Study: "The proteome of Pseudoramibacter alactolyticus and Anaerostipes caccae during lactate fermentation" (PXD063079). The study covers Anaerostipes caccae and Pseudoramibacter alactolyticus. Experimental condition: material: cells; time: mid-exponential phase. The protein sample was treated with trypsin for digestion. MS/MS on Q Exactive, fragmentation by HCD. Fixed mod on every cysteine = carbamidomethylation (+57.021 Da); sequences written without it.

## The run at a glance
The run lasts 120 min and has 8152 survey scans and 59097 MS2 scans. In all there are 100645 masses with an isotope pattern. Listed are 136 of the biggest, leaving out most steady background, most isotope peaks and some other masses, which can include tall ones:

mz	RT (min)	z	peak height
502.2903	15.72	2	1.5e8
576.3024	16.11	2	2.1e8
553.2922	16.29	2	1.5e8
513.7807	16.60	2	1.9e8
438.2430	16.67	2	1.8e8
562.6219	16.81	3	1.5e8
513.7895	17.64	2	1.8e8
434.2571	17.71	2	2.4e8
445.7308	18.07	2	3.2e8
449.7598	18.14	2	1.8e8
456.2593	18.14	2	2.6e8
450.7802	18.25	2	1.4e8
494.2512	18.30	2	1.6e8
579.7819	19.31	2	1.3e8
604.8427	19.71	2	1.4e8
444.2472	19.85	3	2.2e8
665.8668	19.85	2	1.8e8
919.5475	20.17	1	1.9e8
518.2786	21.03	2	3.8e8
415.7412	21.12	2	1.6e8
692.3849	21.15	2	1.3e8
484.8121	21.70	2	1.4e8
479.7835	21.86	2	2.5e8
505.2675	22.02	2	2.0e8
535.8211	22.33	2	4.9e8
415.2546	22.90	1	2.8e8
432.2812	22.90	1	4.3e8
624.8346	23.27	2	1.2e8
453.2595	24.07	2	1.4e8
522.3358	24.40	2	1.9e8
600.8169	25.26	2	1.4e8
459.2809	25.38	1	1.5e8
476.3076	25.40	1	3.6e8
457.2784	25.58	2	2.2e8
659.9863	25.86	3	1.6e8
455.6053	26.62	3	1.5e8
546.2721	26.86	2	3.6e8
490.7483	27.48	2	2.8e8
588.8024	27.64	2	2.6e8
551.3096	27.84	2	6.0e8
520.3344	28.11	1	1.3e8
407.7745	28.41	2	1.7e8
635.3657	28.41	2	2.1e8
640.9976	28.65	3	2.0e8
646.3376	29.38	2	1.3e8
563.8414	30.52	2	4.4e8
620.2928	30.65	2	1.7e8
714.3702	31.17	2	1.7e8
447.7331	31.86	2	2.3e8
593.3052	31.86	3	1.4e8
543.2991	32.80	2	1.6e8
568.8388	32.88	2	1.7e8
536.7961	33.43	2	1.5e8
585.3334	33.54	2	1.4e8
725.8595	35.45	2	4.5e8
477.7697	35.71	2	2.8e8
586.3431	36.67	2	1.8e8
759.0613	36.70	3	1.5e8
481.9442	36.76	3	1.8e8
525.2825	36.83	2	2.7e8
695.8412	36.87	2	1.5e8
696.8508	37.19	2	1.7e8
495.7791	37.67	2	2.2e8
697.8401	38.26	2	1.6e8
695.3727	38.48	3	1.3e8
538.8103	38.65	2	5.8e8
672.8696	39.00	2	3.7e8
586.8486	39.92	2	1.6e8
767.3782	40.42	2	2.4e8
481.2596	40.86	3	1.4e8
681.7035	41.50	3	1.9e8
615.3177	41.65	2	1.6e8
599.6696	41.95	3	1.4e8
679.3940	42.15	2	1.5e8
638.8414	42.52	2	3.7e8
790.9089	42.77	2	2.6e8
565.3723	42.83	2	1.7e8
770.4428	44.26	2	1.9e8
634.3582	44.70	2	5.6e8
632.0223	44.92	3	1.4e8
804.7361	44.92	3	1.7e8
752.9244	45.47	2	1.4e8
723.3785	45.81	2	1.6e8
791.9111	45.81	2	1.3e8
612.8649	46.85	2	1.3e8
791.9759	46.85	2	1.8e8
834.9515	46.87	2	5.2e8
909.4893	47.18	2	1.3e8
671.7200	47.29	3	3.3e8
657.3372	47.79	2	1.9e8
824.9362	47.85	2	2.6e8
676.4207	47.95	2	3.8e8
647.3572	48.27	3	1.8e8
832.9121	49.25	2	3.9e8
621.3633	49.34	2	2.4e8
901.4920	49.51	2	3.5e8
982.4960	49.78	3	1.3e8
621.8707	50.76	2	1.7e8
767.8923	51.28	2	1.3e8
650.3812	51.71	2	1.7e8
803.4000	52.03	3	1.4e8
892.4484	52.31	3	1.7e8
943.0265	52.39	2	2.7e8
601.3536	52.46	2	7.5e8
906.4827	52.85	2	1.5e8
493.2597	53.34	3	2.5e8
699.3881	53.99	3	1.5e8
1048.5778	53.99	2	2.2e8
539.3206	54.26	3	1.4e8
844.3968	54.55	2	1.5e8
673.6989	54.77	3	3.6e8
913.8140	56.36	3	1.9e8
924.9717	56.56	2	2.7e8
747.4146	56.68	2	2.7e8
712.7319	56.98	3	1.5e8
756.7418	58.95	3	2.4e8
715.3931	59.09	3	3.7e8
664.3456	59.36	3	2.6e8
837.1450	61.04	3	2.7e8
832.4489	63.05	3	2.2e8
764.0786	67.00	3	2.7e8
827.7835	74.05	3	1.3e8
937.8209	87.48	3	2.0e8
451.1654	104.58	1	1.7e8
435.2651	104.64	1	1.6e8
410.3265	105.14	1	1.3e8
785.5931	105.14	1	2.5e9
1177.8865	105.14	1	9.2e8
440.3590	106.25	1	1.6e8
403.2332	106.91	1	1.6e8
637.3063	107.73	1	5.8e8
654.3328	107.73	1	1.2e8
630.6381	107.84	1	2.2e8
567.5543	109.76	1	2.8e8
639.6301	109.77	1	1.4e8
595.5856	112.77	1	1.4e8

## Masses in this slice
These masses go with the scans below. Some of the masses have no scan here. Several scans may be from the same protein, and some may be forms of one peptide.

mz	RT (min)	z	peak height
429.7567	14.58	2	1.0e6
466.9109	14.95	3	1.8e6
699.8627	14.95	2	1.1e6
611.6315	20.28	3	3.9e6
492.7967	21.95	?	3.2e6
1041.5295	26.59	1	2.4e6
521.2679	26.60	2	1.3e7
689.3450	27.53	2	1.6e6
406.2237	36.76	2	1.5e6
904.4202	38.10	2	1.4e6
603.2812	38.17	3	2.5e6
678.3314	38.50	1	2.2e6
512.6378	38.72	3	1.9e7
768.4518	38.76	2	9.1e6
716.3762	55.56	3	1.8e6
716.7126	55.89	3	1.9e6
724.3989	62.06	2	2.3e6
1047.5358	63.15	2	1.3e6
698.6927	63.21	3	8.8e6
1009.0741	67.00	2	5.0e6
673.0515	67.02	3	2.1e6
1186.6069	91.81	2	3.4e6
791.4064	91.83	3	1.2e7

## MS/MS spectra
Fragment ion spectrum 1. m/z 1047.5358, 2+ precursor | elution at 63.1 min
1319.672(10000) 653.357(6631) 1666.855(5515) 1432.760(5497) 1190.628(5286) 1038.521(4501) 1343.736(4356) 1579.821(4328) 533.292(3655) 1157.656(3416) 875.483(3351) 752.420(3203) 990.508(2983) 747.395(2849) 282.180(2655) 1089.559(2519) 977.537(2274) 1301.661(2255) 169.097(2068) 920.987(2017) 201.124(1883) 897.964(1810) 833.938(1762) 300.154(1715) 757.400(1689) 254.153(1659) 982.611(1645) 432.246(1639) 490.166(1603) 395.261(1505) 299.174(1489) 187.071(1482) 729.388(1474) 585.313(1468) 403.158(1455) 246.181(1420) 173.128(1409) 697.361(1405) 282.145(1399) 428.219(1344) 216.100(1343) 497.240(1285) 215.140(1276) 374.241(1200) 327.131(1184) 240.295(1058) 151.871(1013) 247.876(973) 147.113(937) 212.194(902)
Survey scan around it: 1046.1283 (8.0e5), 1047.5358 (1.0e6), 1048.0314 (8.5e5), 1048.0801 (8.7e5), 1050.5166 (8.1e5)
Fragment annotation: y1 147.113, int(TV-CO) 173.128, b2 187.071, int(TV) 201.124, y2 246.181, b3-H2O 282.145, int(GLQ) 299.174, b3 300.154, b4 428.219, y4 432.246, b5-H2O 497.240, y5 533.292, y7-H2O 729.388, y7 747.395, y15++ 833.938, y8 875.483, y16++ 897.964, y9 990.508, parent-H2O++ 1038.521, y11 1190.628, y12-H2O 1301.661, y12 1319.672, y13 1432.760, y14 1579.821, y15 1666.855
Best match: EGLQSFIETVDKDVTGEVK
Conf.: confident, 99%
Could also be: n/a
Source protein: Argininosuccinate synthase (argG, B0MCF7, Anaerostipes caccae)

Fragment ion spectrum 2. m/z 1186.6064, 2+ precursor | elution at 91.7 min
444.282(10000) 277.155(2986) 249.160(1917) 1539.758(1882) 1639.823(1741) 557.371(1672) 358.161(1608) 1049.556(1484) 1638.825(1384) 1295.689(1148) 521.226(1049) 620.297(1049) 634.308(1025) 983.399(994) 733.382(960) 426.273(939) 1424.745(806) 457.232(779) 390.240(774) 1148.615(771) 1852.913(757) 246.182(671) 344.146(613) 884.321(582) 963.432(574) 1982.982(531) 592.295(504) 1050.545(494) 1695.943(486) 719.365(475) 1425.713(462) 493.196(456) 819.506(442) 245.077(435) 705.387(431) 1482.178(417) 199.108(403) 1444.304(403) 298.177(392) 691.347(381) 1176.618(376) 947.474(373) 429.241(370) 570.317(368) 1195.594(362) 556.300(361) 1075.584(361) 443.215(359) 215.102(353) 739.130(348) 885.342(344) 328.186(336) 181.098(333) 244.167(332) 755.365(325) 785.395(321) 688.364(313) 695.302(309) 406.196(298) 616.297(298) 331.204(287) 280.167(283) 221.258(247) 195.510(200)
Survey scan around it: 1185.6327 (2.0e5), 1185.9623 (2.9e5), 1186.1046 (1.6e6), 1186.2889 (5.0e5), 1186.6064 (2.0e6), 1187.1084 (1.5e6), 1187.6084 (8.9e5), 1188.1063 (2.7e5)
Fragment annotation: int(PT-H2O) 181.098, int(PT) 199.108, int(DV) 215.102, int(ED) 245.077, y2 246.182, a2 249.160, b2 277.155, int(PTV-H2O) 280.167, int(PTV) 298.177, int(EDV) 344.146, int(IED) 358.161, b3 390.240, int(YIE) 406.196, y4-H2O 426.273, int(EDVV) 443.215, y4 444.282, int(IEDV) 457.232, int(VDDY) 493.196, int(YIED) 521.226, y5 557.371, b5-H2O 616.297, b5 634.308, a6 705.387, b6 733.382, y7 819.506, b8 947.474, y9 1049.556, y10 1148.615, y11 1295.689, y12 1424.745, y13 1539.758, y14 1638.825, y14 13C 1639.823, y16 1852.913
Best match: LYIEDVVDEFVDDYVIPTVK via the M+1 peak
Conf.: confident, 99%
Could also be: n/a
Source protein: Argininosuccinate synthase (argG, B0MCF7, Anaerostipes caccae)

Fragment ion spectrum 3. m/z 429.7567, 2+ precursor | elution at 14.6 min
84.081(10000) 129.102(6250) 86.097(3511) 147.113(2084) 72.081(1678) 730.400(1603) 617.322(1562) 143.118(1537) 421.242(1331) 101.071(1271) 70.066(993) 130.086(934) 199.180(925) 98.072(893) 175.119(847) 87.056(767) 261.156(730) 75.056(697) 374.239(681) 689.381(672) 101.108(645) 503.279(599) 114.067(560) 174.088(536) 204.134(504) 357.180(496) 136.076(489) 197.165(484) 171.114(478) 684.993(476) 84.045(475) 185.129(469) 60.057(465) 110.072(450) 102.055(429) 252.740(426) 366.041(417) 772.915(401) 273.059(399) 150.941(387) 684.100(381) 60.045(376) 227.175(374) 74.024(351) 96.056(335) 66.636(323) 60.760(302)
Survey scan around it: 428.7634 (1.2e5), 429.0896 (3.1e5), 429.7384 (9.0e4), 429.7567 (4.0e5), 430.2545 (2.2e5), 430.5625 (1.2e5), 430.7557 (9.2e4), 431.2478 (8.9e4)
Fragment annotation: immonium E-H2O 84.045, immonium K-NH3 84.081, immonium L/I 86.097, immonium N 87.056, a1 101.108, immonium E 102.055, y1-H2O 129.102, y1-NH3 130.086, y1 147.113, y2 204.134, y3 261.156, y4 374.239, parent-NH3++ 421.242, y5 503.279, y6 617.322, y7 730.400
Best match: KLNELGGK
Conf.: confident, 99%
Could also be: n/a
Source protein: Argininosuccinate synthase (argG, B0MCF7, Anaerostipes caccae)

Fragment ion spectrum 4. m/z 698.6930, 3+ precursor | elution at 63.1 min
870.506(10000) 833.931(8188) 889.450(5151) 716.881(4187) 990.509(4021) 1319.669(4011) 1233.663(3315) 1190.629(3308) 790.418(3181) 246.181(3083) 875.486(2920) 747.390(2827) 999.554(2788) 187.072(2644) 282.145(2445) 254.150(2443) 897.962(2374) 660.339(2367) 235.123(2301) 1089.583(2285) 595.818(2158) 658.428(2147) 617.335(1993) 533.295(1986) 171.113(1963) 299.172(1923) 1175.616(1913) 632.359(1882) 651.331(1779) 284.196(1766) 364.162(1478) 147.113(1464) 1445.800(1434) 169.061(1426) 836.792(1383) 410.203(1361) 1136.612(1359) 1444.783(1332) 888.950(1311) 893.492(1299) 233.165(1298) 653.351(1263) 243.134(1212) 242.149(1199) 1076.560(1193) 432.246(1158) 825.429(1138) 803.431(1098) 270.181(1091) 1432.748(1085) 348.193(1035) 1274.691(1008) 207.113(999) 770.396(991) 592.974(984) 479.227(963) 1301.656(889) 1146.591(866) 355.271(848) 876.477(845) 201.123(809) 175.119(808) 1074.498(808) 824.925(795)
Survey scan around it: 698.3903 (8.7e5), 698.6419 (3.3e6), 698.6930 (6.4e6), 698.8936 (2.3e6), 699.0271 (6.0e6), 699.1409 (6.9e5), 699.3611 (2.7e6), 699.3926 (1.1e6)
The same neutral mass as scan 1, in a different charge state and at about the same time. Recurring here: that scan's y7, y8, y9, y11, y12, y13, y15++ and y16++.
Fragment annotation: y1 147.113, b2-H2O 169.061, int(GL) 171.113, b2 187.072, int(TV) 201.123, int(LQ) 242.149, int(IE) 243.134, y2 246.181, b3-H2O 282.145, int(GLQ) 299.172, int(SFI) 348.193, b4-H2O 410.203, y4 432.246, y5 533.295, y11++ 595.818, y6 632.359, y12-H2O++ 651.331, y12++ 660.339, y13++ 716.881, y7 747.390, y14++ 790.418, y15-H2O++ 824.925, y15-H2O++ 13C 825.429, y15++ 833.931, y8 875.486, y16-H2O++ 888.950, y16-NH3++ 889.450, y16++ 897.962, y9 990.509, y10 1089.583, y11 1190.629, y12-H2O 1301.656, y12 1319.669, y13 1432.748
Best match: EGLQSFIETVDKDVTGEVK
Conf.: confident, 99%
Could also be: n/a
Source protein: Argininosuccinate synthase (argG, B0MCF7, Anaerostipes caccae)

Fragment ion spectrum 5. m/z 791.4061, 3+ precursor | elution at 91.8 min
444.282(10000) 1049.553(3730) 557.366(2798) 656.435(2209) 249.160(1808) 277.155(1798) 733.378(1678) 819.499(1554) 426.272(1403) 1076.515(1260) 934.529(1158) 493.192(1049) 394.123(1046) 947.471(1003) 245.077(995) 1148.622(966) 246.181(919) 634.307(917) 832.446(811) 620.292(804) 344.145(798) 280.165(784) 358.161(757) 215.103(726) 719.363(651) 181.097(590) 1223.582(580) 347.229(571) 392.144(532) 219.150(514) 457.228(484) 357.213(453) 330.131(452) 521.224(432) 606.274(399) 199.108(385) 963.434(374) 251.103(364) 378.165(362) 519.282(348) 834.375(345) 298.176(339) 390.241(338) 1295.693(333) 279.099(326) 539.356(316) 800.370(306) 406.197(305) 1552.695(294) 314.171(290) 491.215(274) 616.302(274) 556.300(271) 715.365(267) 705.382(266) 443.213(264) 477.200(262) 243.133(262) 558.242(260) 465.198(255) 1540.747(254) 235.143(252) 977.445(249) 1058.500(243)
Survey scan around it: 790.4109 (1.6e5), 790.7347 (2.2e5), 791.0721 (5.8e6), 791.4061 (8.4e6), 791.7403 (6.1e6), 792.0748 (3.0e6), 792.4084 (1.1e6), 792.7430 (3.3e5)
Fragment annotation: int(PT-H2O) 181.097, int(PT) 199.108, int(DV) 215.103, int(IE) 243.133, int(ED) 245.077, y2 246.181, a2 249.160, int(DY-CO) 251.103, b2 277.155, int(DY) 279.099, int(PTV-H2O) 280.165, int(PTV) 298.176, int(DVV) 314.171, int(VDD) 330.131, int(EDV) 344.145, y3 347.229, int(IED) 358.161, int(DYV) 378.165, b3 390.241, int(DEF) 392.144, int(DDY) 394.123, int(YIE) 406.197, y4-H2O 426.272, int(EDVV) 443.213, y4 444.282, int(IEDV) 457.228, int(FVDD) 477.200, int(VDEF) 491.215, int(VDDY) 493.192, b4 519.282, int(YIED) 521.224, y5-H2O 539.356, y5 557.366, b5-H2O 616.302, b5 634.307, y6 656.435, a6 705.382, b6-H2O 715.365, b6 733.378, y7 819.499, b7 832.446, y8 934.529, b8 947.471, y9 1049.553, b9-H2O 1058.500, b9 1076.515, y10 1148.622, b10 1223.582, y11 1295.693, b13 1552.695
Best match: LYIEDVVDEFVDDYVIPTVK via the M+1 peak
Conf.: confident, 99%
Could also be: n/a
Source protein: Argininosuccinate synthase (argG, B0MCF7, Anaerostipes caccae)

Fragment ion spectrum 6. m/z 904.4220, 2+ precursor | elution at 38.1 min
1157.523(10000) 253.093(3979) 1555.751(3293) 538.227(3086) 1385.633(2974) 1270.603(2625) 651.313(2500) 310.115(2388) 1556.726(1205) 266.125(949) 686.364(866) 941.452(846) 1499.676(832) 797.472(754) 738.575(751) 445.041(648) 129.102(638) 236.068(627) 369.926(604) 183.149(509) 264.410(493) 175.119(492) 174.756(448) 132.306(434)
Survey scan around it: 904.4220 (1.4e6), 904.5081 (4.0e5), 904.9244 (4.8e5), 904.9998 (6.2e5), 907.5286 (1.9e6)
Fragment annotation: y1 175.119, b2 253.093, b3 310.115, b5 538.227, b6 651.313, y10 1157.523, y11 1270.603, y12 1385.633, y14 1555.751
Best match: DHGIDLPFSAENSYSR
Conf.: probable, 90%
Could also be: n/a
Source protein: Argininosuccinate synthase (argG, B0MCF7, Anaerostipes caccae)

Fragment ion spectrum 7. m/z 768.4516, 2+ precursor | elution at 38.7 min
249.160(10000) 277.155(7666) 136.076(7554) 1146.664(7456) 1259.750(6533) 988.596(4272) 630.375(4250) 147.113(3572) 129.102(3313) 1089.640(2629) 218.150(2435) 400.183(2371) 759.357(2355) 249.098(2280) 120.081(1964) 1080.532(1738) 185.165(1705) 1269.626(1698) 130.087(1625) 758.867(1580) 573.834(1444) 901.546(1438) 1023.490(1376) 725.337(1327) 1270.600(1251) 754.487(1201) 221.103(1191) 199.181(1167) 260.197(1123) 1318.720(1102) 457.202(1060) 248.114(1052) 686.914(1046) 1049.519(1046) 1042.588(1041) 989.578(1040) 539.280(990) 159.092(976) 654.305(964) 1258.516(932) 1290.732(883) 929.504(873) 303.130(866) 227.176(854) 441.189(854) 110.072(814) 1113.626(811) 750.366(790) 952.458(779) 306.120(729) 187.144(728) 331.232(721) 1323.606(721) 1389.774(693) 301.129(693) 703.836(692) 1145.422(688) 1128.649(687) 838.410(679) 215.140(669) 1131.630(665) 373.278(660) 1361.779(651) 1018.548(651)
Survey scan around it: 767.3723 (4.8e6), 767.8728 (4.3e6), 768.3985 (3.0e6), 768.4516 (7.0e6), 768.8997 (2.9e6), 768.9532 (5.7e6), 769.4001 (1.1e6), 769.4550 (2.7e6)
Fragment annotation: immonium F 120.081, y1-H2O 129.102, y1-NH3 130.087, immonium Y 136.076, y1 147.113, int(LL-CO) 199.181, y2 218.150, int(LL) 227.176, a2 249.160, b2 277.155, y3 331.232, y11++ 573.834, y12++ 630.375, y13++ 686.914, y7 754.487, y8 901.546, y9 988.596, y10 1089.640, y11-H2O 1128.649, y11 1146.664, y12 1259.750, b13 1389.774
Best match: YLLGTSFARPVIAK
Conf.: confident, 99%
Could also be: n/a
Source protein: Argininosuccinate synthase (argG, B0MCF7, Anaerostipes caccae)

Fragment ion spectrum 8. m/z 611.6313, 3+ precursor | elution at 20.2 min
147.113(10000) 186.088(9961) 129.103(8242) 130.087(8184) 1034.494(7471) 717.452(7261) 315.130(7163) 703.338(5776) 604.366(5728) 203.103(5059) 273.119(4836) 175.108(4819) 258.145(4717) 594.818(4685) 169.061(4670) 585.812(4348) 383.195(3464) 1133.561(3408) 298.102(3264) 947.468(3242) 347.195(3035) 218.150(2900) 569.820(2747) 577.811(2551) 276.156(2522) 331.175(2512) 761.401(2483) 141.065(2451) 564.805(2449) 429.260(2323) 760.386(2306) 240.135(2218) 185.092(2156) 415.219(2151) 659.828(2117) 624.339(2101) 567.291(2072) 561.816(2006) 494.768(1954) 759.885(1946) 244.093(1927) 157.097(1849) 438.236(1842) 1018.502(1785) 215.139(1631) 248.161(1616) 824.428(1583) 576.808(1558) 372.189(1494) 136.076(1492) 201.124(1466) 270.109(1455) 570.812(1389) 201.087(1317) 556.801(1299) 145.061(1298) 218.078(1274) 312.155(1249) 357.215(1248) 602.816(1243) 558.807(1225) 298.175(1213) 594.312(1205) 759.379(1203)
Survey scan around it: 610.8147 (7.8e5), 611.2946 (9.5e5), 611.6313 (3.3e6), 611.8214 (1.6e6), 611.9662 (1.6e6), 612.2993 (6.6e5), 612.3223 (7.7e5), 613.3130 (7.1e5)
Fragment annotation: none
Best match: unassigned

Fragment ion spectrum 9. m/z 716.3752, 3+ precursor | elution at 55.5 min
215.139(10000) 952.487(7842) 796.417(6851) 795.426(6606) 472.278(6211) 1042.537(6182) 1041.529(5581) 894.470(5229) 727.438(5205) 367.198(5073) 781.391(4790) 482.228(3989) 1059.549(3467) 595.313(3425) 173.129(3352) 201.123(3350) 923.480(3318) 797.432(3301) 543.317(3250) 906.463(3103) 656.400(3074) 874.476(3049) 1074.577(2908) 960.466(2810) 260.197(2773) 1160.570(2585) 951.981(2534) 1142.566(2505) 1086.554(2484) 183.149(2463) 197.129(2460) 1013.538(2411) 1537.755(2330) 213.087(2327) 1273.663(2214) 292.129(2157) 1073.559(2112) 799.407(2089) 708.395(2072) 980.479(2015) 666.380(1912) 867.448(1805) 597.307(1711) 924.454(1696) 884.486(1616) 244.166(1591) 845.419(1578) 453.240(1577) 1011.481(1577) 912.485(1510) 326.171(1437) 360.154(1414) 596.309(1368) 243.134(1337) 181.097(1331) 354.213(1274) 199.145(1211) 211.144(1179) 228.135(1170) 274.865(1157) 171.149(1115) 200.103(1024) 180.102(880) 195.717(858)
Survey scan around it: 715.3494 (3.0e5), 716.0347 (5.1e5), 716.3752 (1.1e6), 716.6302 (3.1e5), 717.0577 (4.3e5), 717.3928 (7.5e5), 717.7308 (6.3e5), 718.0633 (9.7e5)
Fragment annotation: y2 260.197, int(PDI) 326.171, y4 472.278, y5 543.317, y6 656.400, y7 727.438, y8 874.476, b8 960.466, y10 1074.577, b10-H2O 1142.566, b10 1160.570, b11 1273.663
Best match: GNDQIRFELSIM(ox)ALAPDIK
Conf.: probable, 90%
Could also be: n/a
Source protein: Argininosuccinate synthase (argG, B0MCF7, Anaerostipes caccae)

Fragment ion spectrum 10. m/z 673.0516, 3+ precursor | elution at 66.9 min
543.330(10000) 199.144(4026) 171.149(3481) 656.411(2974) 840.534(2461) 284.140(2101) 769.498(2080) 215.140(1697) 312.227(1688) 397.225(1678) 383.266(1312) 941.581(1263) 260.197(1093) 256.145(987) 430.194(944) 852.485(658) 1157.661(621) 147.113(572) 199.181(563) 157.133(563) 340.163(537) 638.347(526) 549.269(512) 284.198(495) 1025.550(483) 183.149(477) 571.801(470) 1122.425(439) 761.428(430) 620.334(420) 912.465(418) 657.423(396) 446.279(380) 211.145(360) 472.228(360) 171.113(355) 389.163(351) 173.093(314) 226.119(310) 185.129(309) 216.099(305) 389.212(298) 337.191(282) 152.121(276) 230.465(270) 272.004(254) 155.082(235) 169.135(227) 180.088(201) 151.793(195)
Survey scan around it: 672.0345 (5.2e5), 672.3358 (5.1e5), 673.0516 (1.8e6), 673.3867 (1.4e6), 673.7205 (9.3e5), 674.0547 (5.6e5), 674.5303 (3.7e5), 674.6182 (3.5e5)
Fragment annotation: y1 147.113, int(TA-H2O) 155.082, int(LA-CO) 157.133, int(GL) 171.113, a2 171.149, int(TA) 173.093, int(IP-CO) 183.149, int(LA) 185.129, b2 199.144, int(IP) 211.145, int(PW-CO) 256.145, y2 260.197, int(PW) 284.140, int(VLA) 284.198, b3 312.227, b4 383.266, int(IPW) 397.225, y3 446.279, y4 543.330, y5 656.411, y6 769.498, y7 840.534, y8 941.581, y10 1157.661
Best match: VVLAYSGGLDTTAIIPWLK
Conf.: confident, 99%
Could also be: n/a
Source protein: Argininosuccinate synthase (argG, B0MCF7, Anaerostipes caccae)

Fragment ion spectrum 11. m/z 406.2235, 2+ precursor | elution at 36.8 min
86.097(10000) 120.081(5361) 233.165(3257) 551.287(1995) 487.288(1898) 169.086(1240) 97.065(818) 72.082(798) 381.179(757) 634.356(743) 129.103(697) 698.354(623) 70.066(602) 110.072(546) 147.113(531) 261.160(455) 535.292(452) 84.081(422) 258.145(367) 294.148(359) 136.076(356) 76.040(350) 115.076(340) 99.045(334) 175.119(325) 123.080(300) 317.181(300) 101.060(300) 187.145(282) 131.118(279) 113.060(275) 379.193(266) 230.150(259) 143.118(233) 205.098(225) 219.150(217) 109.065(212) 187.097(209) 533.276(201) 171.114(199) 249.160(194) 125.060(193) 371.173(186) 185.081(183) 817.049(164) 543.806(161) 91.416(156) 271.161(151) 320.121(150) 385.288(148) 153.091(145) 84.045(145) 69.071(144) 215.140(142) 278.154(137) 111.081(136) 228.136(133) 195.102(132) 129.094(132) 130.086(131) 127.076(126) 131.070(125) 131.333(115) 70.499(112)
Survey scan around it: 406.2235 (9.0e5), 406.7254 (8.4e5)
Fragment annotation: immonium K-NH3 84.081, immonium L/I 86.097, immonium F 120.081, y1-H2O 129.103, y1-NH3 130.086, int(GL-CO) 143.118, y1 147.113, int(GL) 171.114, int(FG) 205.098, y2-CH4SO 230.150, a2 233.165, int(GLS) 258.145, b2 261.160, y2 294.148, y3-CH4SO 317.181, y3 381.179, y5-CH4SO 487.288, y5-H2O 533.276, y5 551.287, y6-CH4SO 634.356, y6 698.354
Best match: LFGLSM(ox)K
Conf.: confident, 99%
Could also be: n/a
Source protein: Argininosuccinate synthase (argG, B0MCF7, Anaerostipes caccae)

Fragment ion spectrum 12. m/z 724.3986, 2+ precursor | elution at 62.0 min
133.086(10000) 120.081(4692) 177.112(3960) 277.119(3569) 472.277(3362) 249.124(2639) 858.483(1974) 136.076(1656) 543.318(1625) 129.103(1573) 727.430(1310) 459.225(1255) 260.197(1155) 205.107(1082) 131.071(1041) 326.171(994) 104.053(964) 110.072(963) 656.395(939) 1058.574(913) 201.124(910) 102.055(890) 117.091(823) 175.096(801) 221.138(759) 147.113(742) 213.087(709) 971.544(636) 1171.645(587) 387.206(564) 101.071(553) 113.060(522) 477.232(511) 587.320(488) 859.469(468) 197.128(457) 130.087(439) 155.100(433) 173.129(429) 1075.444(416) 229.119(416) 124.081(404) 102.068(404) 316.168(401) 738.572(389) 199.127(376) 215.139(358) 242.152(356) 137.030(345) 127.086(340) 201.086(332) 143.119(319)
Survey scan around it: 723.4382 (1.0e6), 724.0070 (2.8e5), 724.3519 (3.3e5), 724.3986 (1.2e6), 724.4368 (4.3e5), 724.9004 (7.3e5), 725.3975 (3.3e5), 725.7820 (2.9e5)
Relative to scan 9, this peptide measures about 699.32 Da lighter. Shared peaks include that scan's y2, y4, y5, y6 and y7.
Fragment annotation: immonium E 102.055, immonium M 104.053, immonium F 120.081, y1-H2O 129.103, y1-NH3 130.087, y1 147.113, int(LS-CO) 173.129, int(LS) 201.124, int(PD) 213.087, int(DI) 229.119, a2 249.124, y2 260.197, b2 277.119, int(IMA) 316.168, int(PDI) 326.171, int(MALA) 387.206, b4-H2O 459.225, y4 472.277, b4 477.232, y5 543.318, y6 656.395, y7 727.430, y8 858.483, y9 971.544, y10 1058.574
Best match: FELSIMALAPDIK
Conf.: confident, 99%
Could also be: n/a
Source protein: Argininosuccinate synthase (argG, B0MCF7, Anaerostipes caccae)

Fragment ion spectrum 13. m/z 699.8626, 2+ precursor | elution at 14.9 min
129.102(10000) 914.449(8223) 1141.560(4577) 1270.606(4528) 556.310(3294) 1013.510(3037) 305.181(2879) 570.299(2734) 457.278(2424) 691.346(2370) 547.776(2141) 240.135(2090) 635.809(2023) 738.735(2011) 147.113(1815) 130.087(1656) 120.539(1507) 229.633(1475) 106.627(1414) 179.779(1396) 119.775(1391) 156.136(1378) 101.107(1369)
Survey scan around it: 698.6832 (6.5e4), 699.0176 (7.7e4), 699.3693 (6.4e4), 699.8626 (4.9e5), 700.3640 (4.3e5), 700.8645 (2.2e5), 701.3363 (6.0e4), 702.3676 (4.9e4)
Fragment annotation: a1 101.107, y1-H2O 129.102, y1-NH3 130.087, y1 147.113, b2-H2O 240.135, y3 305.181, b11++ 547.776, b6 556.310, y6 570.299, y13++ 635.809, parent-NH3++ 691.346, y9 914.449, y10 1013.510, y12 1141.560, y13 1270.606
Best match: KEGAVAICHGATGK
Conf.: confident, 99%
Could also be: n/a
Source protein: Argininosuccinate synthase (argG, B0MCF7, Anaerostipes caccae)

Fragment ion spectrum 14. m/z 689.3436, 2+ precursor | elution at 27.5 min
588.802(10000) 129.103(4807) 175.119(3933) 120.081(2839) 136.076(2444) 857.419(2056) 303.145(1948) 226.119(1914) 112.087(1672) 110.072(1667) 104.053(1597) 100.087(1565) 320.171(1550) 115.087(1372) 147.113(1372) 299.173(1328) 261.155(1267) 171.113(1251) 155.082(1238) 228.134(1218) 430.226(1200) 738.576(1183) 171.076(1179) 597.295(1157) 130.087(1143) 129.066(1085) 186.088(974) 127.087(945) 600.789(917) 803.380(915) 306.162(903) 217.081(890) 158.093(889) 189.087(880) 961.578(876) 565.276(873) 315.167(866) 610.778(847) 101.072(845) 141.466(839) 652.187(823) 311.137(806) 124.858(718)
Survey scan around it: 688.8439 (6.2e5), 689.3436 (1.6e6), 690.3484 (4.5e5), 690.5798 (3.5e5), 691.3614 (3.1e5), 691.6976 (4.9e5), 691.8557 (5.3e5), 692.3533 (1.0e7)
Fragment annotation: none
Best match: not identified

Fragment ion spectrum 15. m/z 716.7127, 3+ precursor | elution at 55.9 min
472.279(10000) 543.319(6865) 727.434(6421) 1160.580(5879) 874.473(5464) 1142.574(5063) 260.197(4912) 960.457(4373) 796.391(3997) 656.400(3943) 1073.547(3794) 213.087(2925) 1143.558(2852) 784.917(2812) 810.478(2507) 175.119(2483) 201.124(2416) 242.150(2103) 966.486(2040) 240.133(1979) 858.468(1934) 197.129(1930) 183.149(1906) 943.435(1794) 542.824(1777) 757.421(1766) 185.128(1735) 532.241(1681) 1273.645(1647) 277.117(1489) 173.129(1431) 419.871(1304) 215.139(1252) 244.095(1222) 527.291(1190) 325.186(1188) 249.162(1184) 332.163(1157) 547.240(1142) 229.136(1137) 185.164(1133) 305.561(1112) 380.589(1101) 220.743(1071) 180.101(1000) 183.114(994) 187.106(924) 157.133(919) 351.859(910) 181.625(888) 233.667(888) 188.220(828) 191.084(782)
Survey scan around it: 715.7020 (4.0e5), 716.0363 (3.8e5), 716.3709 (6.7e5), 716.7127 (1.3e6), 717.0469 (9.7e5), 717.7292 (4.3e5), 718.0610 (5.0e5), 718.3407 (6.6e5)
Fragment annotation: int(AL-CO) 157.133, int(LS-CO) 173.129, int(LS-H2O) 183.114, int(AL) 185.128, int(LS) 201.124, int(PD) 213.087, int(QI) 242.150, int(DQ) 244.095, y2 260.197, int(FE) 277.117, int(IM(ox)A) 332.163, y4 472.279, y5 543.319, y6 656.400, y7 727.434, y8-CH4SO 810.478, y15-NH3++ 858.468, y8 874.473, b8-NH3 943.435, b8 960.457, b9 1073.547, b10-H2O 1142.574, b10-NH3 1143.558, b10 1160.580, b11 1273.645
Best match: GNDQIRFELSIM(ox)ALAPDIK via the M+1 peak
Conf.: confident, 99%
Could also be: n/a
Source protein: Argininosuccinate synthase (argG, B0MCF7, Anaerostipes caccae)

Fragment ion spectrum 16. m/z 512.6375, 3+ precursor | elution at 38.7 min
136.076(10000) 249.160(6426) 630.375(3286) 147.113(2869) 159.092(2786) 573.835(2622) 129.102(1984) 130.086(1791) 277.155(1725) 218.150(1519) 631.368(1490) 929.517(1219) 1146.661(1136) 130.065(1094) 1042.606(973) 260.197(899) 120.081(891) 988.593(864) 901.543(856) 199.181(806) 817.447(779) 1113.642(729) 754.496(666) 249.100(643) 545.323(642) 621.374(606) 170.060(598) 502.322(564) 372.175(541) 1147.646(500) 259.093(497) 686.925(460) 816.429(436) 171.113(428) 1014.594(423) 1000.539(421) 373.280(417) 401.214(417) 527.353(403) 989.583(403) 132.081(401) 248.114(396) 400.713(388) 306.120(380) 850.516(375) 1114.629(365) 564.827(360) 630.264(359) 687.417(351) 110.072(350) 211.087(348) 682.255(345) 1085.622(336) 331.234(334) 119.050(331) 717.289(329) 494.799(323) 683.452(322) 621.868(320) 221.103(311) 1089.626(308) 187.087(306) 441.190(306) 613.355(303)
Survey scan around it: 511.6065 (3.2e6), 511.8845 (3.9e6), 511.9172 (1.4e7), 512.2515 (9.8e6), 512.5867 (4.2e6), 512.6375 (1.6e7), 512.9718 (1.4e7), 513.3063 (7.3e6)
Same neutral mass as scan 7, in a different charge state and at about the same time. Shared peaks include that scan's y2, y3, y7, y9, y11, y11++, y12++ and y13++.
Fragment annotation: immonium F 120.081, y1-H2O 129.102, y1-NH3 130.086, immonium Y 136.076, y1 147.113, int(LG) 171.113, y2 218.150, a2 249.160, b2 277.155, y3 331.234, y9++ 494.799, y5 527.353, y10++ 545.323, y11-H2O++ 564.827, y11++ 573.835, y12-H2O++ 621.374, y12-NH3++ 621.868, y12++ 630.375, y6 683.452, y13++ 686.925, y7 754.496, y9 988.593, y11 1146.661
Best match: YLLGTSFARPVIAK
Conf.: confident, 99%
Could also be: n/a
Source protein: Argininosuccinate synthase (argG, B0MCF7, Anaerostipes caccae)
Likely co-fragmented peptide: QHGYSGSWEELLK [z=3] - y2 260.197, y3 373.280, y4 502.322, b6 630.264, y5 631.368, y6 817.447

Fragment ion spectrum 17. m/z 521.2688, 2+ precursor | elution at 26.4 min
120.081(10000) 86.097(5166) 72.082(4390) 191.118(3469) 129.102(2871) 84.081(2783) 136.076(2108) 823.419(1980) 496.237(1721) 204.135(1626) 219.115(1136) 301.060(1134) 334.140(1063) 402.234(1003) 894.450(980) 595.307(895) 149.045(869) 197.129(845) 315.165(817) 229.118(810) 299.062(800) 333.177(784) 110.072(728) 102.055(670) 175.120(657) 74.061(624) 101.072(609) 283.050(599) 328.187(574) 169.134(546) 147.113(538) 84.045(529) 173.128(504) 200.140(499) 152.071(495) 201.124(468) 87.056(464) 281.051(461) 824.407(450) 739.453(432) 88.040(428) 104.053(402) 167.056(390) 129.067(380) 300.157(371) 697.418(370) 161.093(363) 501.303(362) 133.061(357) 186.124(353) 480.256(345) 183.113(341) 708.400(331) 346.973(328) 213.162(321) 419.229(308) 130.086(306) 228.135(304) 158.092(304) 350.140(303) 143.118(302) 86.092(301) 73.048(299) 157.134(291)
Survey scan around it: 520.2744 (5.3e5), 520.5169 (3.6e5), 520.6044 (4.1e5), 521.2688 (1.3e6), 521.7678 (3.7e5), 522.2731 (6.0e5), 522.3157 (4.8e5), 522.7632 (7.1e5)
Fragment annotation: immonium V 72.082, immonium E-H2O 84.045, immonium K-NH3 84.081, immonium L/I 86.097, immonium D 88.040, immonium E 102.055, immonium F 120.081, y1-H2O 129.102, y1-NH3 130.086, immonium Y 136.076, y1 147.113, y2-H2O 186.124, a2 191.118, int(DL-CO) 201.124, y2 204.135, int(LV) 213.162, b2 219.115, int(DL) 229.118, int(ADL) 300.157, y3-H2O 315.165, int(DLV) 328.187, y3 333.177, b3 334.140, y4 496.237, y5 595.307, y6 708.400, y7 823.419, y8 894.450
Best match: FADLVYEGK
Conf.: confident, 99%
Could also be: n/a
Source protein: Argininosuccinate synthase (argG, B0MCF7, Anaerostipes caccae)

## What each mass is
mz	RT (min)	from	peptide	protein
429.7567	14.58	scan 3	KLNELGGK	argG
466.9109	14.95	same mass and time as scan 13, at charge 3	KEGAVAICHGATGK	argG
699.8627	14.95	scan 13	KEGAVAICHGATGK	argG
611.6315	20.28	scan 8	unknown	-
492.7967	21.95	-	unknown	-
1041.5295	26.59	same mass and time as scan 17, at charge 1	FADLVYEGK	argG
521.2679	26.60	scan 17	FADLVYEGK	argG
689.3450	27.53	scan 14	unknown	-
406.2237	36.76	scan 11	LFGLSM(ox)K	argG
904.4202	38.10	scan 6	DHGIDLPFSAENSYSR	argG
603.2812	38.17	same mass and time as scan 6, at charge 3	DHGIDLPFSAENSYSR	argG
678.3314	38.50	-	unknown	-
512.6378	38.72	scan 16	YLLGTSFARPVIAK	argG
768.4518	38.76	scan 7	YLLGTSFARPVIAK	argG
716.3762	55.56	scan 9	GNDQIRFELSIM(ox)ALAPDIK	argG
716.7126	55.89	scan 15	GNDQIRFELSIM(ox)ALAPDIK via the M+1 peak	argG
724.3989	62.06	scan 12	FELSIMALAPDIK	argG
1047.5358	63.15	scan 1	EGLQSFIETVDKDVTGEVK	argG
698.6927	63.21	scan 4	EGLQSFIETVDKDVTGEVK	argG
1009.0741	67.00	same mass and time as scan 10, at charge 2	VVLAYSGGLDTTAIIPWLK	argG
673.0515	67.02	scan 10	VVLAYSGGLDTTAIIPWLK	argG
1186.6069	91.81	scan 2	LYIEDVVDEFVDDYVIPTVK via the M+1 peak	argG
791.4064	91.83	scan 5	LYIEDVVDEFVDDYVIPTVK via the M+1 peak	argG

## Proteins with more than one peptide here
- Scans 1, 2, 3, 4, 5, 6, 7, 9, 10, 11, 12, 13, 15, 16 and 17: 11 peptides of Argininosuccinate synthase (argG, B0MCF7, Anaerostipes caccae). These scans cover residues 5-23, 58-77, 86-99, 107-139, 164-179, 247-254, 311-319, 326-344 and 388-394 of its 405 residues.